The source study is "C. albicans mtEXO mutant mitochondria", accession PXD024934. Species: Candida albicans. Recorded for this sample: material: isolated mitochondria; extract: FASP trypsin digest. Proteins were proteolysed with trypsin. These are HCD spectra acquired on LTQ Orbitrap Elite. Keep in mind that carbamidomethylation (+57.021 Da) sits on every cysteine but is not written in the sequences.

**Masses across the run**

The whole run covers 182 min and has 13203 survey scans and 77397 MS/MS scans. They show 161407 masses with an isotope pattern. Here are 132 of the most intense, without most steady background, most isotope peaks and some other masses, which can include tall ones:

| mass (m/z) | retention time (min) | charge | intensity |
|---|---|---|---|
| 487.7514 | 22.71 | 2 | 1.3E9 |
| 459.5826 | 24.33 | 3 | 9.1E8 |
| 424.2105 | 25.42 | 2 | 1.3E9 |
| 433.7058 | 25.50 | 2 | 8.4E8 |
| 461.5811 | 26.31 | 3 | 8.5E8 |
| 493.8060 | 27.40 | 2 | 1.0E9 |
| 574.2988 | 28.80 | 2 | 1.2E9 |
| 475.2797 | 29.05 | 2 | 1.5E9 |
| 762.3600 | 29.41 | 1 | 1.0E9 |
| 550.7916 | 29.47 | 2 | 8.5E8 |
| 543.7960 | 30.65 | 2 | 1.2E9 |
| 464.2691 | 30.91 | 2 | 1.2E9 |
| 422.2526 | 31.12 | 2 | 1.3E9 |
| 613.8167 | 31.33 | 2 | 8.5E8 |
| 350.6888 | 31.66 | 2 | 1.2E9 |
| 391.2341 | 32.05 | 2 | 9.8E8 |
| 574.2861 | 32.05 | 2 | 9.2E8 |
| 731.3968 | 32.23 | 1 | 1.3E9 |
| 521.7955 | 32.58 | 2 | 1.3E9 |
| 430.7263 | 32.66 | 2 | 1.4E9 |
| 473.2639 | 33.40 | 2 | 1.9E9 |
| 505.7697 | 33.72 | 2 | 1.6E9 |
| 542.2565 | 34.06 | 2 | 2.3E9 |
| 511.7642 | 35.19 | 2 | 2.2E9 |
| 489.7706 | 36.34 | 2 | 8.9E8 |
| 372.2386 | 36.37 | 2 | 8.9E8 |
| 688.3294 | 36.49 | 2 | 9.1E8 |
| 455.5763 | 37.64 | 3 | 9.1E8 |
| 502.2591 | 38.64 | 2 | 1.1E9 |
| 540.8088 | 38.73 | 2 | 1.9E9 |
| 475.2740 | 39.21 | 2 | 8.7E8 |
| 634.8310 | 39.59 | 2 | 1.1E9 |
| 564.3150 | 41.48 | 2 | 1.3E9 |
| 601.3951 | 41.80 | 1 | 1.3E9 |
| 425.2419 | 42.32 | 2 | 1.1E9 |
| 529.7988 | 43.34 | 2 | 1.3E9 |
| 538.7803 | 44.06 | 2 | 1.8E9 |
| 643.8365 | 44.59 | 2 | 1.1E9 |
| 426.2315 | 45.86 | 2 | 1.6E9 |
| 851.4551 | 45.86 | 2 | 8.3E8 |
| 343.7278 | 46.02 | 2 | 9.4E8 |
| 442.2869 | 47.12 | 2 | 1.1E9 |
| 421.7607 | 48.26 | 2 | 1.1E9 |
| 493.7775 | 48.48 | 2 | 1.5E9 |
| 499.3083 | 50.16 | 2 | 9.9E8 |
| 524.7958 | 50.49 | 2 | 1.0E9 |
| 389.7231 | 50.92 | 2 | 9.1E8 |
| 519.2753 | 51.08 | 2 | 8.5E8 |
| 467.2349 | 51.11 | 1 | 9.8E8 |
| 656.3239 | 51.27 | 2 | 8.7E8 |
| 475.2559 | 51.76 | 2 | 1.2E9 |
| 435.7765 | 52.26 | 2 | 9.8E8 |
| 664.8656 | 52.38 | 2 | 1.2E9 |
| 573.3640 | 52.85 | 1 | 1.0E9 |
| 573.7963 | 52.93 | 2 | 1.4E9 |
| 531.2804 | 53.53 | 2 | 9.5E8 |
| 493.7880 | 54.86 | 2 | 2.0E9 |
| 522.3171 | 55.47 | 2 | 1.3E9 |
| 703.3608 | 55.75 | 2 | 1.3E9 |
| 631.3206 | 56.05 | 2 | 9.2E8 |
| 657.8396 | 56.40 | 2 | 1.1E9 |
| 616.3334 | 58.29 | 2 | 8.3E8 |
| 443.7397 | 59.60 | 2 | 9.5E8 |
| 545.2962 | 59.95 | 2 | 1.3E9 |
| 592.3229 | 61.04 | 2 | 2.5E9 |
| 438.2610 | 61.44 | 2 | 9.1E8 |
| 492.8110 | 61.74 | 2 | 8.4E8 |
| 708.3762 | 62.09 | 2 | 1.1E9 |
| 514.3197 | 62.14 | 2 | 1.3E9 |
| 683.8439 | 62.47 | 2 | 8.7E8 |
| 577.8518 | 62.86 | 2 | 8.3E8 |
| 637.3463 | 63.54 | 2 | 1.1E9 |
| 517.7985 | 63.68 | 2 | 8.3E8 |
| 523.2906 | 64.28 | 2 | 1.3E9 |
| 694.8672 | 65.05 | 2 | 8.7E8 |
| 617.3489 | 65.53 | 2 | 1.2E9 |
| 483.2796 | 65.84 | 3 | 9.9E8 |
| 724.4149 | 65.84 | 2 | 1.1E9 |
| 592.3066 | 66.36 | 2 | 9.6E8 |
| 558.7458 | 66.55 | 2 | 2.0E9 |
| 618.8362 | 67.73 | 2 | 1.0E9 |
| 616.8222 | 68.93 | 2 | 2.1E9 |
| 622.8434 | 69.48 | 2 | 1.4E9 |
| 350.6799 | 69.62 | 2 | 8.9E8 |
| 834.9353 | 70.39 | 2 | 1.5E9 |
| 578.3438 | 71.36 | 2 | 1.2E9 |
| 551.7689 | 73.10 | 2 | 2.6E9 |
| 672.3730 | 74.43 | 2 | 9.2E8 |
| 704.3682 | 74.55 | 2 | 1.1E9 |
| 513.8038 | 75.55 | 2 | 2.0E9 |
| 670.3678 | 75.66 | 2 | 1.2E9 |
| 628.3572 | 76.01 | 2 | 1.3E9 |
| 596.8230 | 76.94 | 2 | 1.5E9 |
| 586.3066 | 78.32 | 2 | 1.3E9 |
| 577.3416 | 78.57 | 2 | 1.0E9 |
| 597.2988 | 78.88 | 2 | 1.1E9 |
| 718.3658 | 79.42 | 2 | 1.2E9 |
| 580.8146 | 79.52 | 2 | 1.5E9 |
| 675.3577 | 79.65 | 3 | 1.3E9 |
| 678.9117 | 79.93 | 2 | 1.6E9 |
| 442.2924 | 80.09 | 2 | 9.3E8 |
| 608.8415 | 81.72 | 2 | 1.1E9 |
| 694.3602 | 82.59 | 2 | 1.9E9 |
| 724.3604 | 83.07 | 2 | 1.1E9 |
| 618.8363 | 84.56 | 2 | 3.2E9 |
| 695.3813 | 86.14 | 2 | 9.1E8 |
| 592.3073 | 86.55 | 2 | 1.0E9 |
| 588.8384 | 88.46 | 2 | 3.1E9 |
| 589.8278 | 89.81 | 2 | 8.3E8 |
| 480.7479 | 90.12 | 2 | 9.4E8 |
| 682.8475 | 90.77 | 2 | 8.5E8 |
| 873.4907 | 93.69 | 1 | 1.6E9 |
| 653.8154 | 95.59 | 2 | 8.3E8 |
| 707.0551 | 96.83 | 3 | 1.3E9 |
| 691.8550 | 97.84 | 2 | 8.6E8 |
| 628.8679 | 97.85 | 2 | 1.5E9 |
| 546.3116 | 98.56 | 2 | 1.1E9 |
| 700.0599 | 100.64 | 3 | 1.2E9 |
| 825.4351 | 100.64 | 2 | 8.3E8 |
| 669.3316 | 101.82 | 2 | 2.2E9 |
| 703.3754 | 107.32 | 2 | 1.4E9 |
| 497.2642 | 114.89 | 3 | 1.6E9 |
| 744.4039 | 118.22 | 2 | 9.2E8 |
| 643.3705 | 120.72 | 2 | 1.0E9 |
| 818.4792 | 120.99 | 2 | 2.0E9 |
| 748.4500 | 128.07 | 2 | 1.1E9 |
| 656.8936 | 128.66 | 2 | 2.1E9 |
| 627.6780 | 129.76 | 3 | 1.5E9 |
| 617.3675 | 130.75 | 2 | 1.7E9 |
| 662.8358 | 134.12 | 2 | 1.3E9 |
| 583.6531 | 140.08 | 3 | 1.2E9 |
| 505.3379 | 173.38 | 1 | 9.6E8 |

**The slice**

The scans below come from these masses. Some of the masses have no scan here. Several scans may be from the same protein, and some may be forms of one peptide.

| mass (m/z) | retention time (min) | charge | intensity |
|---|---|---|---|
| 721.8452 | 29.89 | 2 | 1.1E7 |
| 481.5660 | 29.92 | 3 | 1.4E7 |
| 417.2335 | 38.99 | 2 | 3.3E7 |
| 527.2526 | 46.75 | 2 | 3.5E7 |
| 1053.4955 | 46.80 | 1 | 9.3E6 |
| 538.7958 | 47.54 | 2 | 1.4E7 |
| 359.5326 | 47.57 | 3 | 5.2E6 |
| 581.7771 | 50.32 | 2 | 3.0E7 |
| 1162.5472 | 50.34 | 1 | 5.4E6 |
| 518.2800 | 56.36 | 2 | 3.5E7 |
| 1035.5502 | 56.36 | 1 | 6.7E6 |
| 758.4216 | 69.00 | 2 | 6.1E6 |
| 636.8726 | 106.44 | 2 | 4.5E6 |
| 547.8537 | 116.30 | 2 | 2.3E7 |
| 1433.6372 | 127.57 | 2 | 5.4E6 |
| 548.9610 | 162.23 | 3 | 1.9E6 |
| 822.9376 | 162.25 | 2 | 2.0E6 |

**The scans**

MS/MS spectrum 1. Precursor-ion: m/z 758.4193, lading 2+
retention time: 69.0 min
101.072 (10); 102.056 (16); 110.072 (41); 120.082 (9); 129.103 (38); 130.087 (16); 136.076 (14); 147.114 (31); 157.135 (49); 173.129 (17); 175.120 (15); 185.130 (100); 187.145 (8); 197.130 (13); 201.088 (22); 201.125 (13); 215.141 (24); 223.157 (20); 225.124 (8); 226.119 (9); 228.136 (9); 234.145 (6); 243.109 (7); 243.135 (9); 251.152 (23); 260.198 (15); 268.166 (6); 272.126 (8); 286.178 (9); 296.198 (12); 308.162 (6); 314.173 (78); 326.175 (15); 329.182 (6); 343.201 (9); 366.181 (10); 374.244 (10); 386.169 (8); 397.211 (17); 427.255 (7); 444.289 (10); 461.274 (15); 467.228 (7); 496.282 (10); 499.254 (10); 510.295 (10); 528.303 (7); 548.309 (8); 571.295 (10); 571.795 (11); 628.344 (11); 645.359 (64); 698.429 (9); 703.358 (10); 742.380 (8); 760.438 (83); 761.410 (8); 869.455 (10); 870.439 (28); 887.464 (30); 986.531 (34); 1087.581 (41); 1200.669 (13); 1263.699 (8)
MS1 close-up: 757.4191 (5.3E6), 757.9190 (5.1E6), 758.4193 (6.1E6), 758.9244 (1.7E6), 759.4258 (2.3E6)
Rank 1: no reliable match
A peptide near this m/z would explain some peaks: LAELTVQNPSSNLK, charge 2, m/z 757.42; its peaks: 147.11 (y1) | 185.13 (b2) | 260.20 (y2) | 314.17 (b3) | 427.26 (b4) | 461.27 (y4) | 528.30 (b5) | 645.36 (y6) | 887.46 (y8) | 986.53 (y9) | 1087.58 (y10)

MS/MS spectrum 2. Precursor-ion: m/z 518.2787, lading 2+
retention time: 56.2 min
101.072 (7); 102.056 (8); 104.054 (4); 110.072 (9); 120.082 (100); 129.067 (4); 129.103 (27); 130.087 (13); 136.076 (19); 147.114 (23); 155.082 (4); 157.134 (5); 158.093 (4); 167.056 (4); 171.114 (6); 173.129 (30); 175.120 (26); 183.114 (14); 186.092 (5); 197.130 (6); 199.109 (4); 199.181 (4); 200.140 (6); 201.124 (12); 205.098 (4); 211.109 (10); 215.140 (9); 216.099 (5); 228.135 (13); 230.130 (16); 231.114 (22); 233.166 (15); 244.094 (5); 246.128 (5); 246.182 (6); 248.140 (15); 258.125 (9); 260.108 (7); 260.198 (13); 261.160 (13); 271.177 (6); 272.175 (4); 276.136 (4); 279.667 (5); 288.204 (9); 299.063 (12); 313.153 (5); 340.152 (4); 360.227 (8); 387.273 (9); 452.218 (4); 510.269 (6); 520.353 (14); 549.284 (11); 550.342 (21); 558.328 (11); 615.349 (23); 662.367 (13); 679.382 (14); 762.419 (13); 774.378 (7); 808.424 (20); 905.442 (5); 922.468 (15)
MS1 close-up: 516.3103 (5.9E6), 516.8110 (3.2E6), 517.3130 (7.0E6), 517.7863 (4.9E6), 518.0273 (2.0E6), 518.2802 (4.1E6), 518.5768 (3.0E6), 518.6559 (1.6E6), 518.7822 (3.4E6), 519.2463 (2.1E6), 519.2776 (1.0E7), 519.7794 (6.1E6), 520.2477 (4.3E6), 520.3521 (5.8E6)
Rank 1: LNEEYVLR
Estimated confidence: firm
Peaks accounted for: 102.06 (E immonium) | 136.08 (Y immonium) | 158.09 (y1-NH3) | 175.12 (y1) | 200.14 (a2) | 211.11 (b2-NH3) | 228.14 (b2) | 271.18 (y2-NH3) | 288.20 (y2) | 340.15 (b3-NH3) | 387.27 (y3) | 550.34 (y4) | 679.38 (y5) | 808.42 (y6) | 905.44 (y7-NH3) | 922.47 (y7)
Probably co-isolated: QFFGPTNVK, charge 2, m/z 519.28; its peaks: 147.11 (y1) | 246.18 (y2) | 276.14 (b2) | 360.23 (y3) | 558.33 (y5) | 615.35 (y6) | 762.42 (y7)

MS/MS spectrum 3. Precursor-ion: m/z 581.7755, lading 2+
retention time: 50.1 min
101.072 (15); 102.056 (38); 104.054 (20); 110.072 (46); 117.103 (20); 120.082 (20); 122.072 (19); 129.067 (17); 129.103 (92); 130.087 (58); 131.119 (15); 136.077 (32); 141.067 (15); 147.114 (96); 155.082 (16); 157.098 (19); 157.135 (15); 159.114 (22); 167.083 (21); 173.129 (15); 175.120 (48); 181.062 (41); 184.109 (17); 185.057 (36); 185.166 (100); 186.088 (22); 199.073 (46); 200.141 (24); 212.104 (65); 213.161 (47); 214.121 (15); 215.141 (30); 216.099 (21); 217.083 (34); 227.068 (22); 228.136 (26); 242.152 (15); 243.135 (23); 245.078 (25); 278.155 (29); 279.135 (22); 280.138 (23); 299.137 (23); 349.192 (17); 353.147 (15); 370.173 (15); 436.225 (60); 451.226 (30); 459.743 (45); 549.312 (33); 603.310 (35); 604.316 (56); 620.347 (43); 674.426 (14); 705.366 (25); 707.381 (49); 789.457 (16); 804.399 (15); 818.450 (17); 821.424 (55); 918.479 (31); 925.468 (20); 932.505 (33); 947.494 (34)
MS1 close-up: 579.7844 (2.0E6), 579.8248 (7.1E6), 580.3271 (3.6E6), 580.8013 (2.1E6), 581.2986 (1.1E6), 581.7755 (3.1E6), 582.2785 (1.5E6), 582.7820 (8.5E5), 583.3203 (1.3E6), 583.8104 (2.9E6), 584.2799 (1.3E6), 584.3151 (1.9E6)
Rank 1: EDPNSAISAMK
Estimated confidence: firm
Peaks accounted for: 102.06 (a1) | 104.05 (M immonium) | 129.10 (y1-H2O) | 130.09 (y1-NH3) | 147.11 (y1) | 217.08 (a2) | 227.07 (b2-H2O) | 245.08 (b2) | 278.16 (y2) | 299.14 (int. PNS) | 349.19 (y3) | 370.17 (int. PNSA) | 436.23 (y4) | 451.23 (y9-NH3^2) | 459.74 (y9^2) | 549.31 (y5) | 620.35 (y6) | 707.38 (y7) | 804.40 (y8-NH3) | 821.42 (y8) | 918.48 (y9)

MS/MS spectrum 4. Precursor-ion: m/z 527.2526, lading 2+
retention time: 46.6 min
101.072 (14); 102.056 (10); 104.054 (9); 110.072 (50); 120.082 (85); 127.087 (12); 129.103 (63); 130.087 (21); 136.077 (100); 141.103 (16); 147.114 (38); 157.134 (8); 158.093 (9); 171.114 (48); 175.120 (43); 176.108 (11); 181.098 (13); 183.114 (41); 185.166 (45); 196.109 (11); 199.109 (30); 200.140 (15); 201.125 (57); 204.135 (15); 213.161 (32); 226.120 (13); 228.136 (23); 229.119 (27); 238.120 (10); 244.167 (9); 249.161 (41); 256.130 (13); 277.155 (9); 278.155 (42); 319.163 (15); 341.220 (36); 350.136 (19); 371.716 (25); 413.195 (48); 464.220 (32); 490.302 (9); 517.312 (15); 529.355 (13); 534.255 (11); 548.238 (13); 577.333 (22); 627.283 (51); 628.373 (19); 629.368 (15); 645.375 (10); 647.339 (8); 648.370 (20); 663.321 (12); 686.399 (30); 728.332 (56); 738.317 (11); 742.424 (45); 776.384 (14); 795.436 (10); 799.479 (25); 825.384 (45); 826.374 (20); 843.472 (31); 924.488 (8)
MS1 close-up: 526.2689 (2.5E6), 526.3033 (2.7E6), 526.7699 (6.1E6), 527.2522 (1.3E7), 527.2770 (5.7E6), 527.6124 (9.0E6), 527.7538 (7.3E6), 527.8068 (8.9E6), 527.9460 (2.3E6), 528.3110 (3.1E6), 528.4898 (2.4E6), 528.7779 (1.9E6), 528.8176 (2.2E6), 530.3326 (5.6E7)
Rank 1: LDPTYGEMK
Estimated confidence: firm
Peaks accounted for: 102.06 (E immonium) | 104.05 (M immonium) | 129.10 (y1-H2O) | 130.09 (y1-NH3) | 136.08 (Y immonium) | 147.11 (y1) | 201.13 (a2) | 229.12 (b2) | 278.16 (y2) | 350.14 (int. YGE) | 413.20 (y7^2) | 464.22 (y4) | 548.24 (int. PTYGE) | 627.28 (y5) | 728.33 (y6) | 825.38 (y7)
Probably co-isolated: IGNDKQEFASTITR, charge 3, m/z 527.28; its peaks: 171.11 (b2) | 175.12 (y1) | 490.30 (y4) | 577.33 (y5) | 648.37 (y6) | 795.44 (y7) | 924.49 (y8)

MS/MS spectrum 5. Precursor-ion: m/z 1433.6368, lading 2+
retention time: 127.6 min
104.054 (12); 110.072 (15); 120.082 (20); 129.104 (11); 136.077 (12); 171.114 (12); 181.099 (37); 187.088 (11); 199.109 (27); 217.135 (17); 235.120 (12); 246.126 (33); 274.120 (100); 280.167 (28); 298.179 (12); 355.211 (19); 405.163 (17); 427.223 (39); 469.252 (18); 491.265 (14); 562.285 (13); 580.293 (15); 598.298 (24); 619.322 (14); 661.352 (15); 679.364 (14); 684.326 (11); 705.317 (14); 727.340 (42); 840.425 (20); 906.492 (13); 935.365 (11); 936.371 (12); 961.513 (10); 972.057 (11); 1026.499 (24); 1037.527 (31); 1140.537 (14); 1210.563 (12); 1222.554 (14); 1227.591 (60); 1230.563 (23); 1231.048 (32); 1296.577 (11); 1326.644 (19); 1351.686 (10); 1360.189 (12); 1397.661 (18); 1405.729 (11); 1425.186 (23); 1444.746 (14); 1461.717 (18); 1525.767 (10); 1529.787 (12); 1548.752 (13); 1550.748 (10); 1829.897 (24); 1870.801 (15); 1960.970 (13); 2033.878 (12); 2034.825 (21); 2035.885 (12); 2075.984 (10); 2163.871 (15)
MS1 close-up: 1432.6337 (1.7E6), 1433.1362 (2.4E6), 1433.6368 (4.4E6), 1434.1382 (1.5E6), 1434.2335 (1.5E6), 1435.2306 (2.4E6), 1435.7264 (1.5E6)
Rank 1: SWMPTVEYDDDQAVSNWIEENHAK isolated at M+2
Estimated confidence: firm
Peaks accounted for: 104.05 (M immonium) | 110.07 (H immonium) | 129.10 (y1-H2O) | 136.08 (Y immonium) | 171.11 (int. AV) | 181.10 (int. PT-H2O) | 199.11 (int. PT) | 246.13 (a2) | 274.12 (b2) | 280.17 (int. PTV-H2O) | 298.18 (int. PTV) | 355.21 (y3) | 405.16 (b3) | 427.22 (int. PTVE) | 469.25 (y4) | 580.29 (y5-H2O) | 598.30 (y5) | 684.33 (b6-H2O) | 705.32 (int. PTVEYD) | 727.34 (y6) | 840.43 (y7) | 1026.50 (y8) | 1140.54 (y9) | 1210.56 (y10-NH3) | 1227.59 (y10) | 1230.56 (y21^2) | 1326.64 (y11) | 1397.66 (y12) | 1525.77 (y13) | 1870.80 (y16) | 2033.88 (y17)

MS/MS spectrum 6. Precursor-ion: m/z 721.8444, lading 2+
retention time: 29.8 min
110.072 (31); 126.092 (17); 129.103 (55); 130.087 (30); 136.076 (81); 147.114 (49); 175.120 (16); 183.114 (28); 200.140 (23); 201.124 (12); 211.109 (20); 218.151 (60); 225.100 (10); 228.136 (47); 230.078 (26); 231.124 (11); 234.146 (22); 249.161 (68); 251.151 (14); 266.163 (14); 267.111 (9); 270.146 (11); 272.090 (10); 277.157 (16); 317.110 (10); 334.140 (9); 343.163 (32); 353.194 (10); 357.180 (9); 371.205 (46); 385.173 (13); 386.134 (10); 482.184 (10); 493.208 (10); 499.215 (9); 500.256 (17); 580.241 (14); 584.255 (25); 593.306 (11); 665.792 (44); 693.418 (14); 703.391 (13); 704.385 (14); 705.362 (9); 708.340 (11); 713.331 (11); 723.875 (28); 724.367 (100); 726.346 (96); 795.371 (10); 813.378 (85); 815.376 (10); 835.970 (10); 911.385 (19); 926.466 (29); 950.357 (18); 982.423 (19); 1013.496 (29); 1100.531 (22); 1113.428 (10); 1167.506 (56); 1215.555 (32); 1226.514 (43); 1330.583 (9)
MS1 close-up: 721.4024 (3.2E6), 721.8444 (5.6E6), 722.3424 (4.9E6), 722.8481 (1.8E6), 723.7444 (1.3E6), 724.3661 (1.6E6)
Rank 1: LNDSSLSPEEHSK
Estimated confidence: firm
Peaks accounted for: 110.07 (H immonium) | 129.10 (y1-H2O) | 130.09 (y1-NH3) | 147.11 (y1) | 200.14 (a2) | 211.11 (b2-NH3) | 228.14 (b2) | 234.15 (y2) | 317.11 (int. NDS) | 343.16 (b3) | 353.19 (y3-H2O) | 371.21 (y3) | 493.21 (int. PEEH) | 499.22 (b5-H2O) | 580.24 (int. PEEHS) | 708.34 (y6-H2O) | 713.33 (precursor-NH3^2) | 726.35 (y6) | 795.37 (y7-H2O) | 813.38 (y7) | 926.47 (y8) | 1013.50 (y9) | 1100.53 (y10) | 1215.56 (y11)

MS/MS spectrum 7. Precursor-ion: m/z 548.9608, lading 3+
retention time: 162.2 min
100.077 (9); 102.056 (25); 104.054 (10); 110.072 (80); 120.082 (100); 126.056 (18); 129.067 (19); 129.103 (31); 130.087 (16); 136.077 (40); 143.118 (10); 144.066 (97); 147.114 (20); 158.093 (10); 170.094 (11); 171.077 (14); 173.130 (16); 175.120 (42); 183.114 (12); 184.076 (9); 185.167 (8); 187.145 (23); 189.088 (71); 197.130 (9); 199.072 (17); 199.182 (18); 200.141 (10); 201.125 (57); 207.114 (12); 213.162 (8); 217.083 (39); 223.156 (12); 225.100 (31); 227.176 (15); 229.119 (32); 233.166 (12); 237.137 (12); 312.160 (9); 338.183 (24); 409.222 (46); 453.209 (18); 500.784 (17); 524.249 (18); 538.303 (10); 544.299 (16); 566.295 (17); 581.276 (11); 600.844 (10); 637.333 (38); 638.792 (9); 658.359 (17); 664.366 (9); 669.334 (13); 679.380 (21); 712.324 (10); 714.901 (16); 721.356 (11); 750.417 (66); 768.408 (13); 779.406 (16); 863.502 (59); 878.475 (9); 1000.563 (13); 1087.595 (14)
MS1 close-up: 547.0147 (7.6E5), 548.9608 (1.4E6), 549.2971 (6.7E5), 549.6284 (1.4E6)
Rank 1: DTLDLSHLLLDSFR
Estimated confidence: firm
Peaks accounted for: 110.07 (H immonium) | 120.08 (F immonium) | 158.09 (y1-NH3) | 173.13 (int. LS-CO) | 175.12 (y1) | 183.11 (int. LS-H2O) | 189.09 (a2) | 199.07 (b2-H2O) | 199.18 (int. LL-CO) | 201.13 (int. LS) | 217.08 (b2) | 225.10 (int. SH) | 227.18 (int. LL) | 229.12 (int. LD) | 312.16 (b3-H2O) | 338.18 (int. LSH) | 409.22 (y3) | 453.21 (int. DLSH) | 500.78 (y8^2) | 524.25 (y4) | 544.30 (y9^2) | 600.84 (y10^2) | 637.33 (y5) | 658.36 (y11^2) | 714.90 (y12^2) | 750.42 (y6) | 863.50 (y7) | 1000.56 (y8) | 1087.60 (y9)

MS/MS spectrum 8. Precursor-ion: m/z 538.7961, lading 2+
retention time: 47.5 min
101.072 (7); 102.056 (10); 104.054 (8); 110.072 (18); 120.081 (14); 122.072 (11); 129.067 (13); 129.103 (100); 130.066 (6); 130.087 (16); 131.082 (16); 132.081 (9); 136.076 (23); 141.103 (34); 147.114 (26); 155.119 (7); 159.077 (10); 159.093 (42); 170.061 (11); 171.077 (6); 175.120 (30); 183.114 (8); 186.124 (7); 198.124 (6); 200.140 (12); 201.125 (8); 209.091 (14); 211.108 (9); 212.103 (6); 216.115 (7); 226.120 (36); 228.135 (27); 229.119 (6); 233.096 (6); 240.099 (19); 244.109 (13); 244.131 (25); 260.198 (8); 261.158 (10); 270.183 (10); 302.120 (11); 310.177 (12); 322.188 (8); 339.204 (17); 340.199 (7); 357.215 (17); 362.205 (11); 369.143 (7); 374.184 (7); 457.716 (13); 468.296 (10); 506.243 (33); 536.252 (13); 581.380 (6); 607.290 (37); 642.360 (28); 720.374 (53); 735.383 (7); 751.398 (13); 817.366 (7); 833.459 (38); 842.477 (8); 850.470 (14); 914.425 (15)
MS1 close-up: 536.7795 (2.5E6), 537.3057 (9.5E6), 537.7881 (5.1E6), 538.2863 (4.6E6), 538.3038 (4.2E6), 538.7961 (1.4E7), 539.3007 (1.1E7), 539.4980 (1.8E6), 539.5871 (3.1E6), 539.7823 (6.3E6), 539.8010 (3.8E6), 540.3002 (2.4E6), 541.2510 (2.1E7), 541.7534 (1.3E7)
Rank 1: DKLLATMER
Estimated confidence: firm
Peaks accounted for: 102.06 (E immonium) | 104.05 (M immonium) | 175.12 (y1) | 226.12 (b2-H2O) | 244.13 (b2) | 339.20 (b3-H2O) | 357.22 (b3) | 536.25 (y4) | 607.29 (y5) | 720.37 (y6) | 833.46 (y7)

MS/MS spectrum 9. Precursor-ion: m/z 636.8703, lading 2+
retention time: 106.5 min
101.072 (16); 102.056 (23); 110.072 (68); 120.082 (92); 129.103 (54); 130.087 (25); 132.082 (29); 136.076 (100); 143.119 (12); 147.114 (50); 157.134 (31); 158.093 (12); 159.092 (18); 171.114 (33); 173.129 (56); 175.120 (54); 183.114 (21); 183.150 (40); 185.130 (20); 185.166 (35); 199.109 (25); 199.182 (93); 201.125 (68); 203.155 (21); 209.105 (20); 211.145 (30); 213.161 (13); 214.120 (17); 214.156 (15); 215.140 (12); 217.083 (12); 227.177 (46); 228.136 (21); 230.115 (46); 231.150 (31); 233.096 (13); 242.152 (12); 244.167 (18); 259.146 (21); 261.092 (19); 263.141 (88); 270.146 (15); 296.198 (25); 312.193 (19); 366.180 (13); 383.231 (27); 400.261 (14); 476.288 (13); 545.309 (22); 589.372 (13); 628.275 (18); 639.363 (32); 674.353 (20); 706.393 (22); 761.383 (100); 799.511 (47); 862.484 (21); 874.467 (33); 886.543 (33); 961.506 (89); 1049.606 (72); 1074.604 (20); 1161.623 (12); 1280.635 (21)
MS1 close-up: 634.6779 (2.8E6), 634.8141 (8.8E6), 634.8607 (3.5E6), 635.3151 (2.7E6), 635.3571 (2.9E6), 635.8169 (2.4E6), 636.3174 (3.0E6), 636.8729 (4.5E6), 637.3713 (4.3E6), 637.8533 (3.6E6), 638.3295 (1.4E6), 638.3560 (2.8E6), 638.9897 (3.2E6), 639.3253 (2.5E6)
Rank 1: TPIVNVNQFLK
Estimated confidence: good
Peaks accounted for: 101.07 (Q immonium) | 120.08 (F immonium) | 129.10 (y1-H2O) | 130.09 (y1-NH3) | 147.11 (y1) | 171.11 (a2) | 199.11 (b2) | 312.19 (b3) | 862.48 (y7)

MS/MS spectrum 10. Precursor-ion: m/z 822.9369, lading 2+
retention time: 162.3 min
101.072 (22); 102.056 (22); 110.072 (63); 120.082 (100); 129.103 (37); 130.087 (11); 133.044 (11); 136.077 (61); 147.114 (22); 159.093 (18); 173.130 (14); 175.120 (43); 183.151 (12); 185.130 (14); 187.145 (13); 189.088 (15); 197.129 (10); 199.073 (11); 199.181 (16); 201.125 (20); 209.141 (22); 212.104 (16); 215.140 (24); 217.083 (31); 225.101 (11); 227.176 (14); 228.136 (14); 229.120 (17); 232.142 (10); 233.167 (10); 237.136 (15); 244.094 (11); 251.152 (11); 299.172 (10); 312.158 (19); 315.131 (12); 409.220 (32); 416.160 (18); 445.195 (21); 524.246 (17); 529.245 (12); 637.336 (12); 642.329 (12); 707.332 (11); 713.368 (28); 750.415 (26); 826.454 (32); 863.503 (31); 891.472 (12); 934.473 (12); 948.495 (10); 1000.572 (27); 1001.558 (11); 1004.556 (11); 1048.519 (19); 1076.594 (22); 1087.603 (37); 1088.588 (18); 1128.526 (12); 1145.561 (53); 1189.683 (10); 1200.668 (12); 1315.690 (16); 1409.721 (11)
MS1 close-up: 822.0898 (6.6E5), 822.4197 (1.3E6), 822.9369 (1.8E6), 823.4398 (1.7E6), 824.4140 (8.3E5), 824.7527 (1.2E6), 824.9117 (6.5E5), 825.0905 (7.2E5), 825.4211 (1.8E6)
The same neutral mass as scan 7, in a different charge state and at about the same time. Shared peaks include scan 7's y1, y3, y4, y5, y6, y7, y8 and y9.
Rank 1: DTLDLSHLLLDSFR
Estimated confidence: firm
Peaks accounted for: 110.07 (H immonium) | 120.08 (F immonium) | 175.12 (y1) | 189.09 (a2) | 199.07 (b2-H2O) | 217.08 (b2) | 312.16 (b3-H2O) | 409.22 (y3) | 445.20 (b4) | 524.25 (y4) | 637.34 (y5) | 750.42 (y6) | 863.50 (y7) | 1000.57 (y8) | 1087.60 (y9) | 1200.67 (y10) | 1315.69 (y11)

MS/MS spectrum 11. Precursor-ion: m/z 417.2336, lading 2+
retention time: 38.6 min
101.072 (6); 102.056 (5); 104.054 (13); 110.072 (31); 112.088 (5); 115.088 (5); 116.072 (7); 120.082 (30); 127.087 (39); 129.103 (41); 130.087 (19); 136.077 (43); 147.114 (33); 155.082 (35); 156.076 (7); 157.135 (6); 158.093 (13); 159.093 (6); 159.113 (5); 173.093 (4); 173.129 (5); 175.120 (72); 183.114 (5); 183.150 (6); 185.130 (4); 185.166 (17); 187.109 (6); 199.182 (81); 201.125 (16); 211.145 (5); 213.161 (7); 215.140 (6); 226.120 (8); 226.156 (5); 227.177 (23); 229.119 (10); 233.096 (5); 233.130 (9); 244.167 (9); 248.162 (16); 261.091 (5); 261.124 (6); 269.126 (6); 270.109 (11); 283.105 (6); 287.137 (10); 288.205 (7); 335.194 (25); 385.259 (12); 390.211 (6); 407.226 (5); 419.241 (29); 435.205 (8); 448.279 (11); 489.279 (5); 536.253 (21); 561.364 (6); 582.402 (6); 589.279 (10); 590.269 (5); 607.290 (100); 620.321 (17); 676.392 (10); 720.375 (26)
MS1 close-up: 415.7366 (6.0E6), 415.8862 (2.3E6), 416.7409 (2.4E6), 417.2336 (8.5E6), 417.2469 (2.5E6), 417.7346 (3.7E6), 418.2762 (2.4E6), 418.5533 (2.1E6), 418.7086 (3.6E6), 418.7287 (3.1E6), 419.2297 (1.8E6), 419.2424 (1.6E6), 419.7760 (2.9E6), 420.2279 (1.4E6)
Against scan 8, this peptide measures about 243.12 Da lighter. The peaks in common include that scan's y1, y4, y5 and y6.
Rank 1: LLATMER
Estimated confidence: firm
Peaks accounted for: 102.06 (E immonium) | 104.05 (M immonium) | 112.09 (R-NH3 immonium) | 158.09 (y1-NH3) | 175.12 (y1) | 199.18 (a2) | 227.18 (b2) | 287.14 (y2-NH3) | 435.21 (y3) | 536.25 (y4) | 589.28 (y5-H2O) | 590.27 (y5-NH3) | 607.29 (y5) | 720.38 (y6)

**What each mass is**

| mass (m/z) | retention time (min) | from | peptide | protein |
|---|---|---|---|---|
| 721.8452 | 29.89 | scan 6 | LNDSSLSPEEHSK | ACC1 |
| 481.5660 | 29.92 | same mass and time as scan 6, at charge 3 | LNDSSLSPEEHSK | ACC1 |
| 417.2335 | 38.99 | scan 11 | LLATMER | ACC1 |
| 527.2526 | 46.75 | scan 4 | LDPTYGEMK | ACC1 |
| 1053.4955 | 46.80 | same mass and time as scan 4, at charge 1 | LDPTYGEMK | ACC1 |
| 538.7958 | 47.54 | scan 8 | DKLLATMER | ACC1 |
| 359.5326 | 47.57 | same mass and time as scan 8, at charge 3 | DKLLATMER | ACC1 |
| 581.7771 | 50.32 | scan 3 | EDPNSAISAMK | ACC1 |
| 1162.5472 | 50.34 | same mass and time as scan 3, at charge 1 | EDPNSAISAMK | ACC1 |
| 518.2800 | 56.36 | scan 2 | LNEEYVLR | ACC1 |
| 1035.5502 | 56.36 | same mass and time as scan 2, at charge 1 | LNEEYVLR | ACC1 |
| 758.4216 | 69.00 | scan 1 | not assigned | - |
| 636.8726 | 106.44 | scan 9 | TPIVNVNQFLK | SEN1 |
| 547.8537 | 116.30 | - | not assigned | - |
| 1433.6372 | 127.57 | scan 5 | SWMPTVEYDDDQAVSNWIEENHAK isolated at M+2 | ACC1 |
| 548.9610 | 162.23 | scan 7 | DTLDLSHLLLDSFR | SEN1 |
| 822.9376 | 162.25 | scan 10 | DTLDLSHLLLDSFR | SEN1 |

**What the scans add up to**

- Scans 2, 3, 4, 5, 6, 8 and 11: 7 peptides of Acetyl-CoA carboxylase (ACC1, A0A1D8PRR7). These scans cover residues 2077-2094, 2097-2109, 2169-2176, 2196-2219 and 2242-2252 of its 2271 residues.
- Scans 7, 9 and 10: 2 peptides of DNA/RNA helicase (SEN1, Q5ANG6). These scans cover residues 122-132 and 757-770 of its 2018 residues.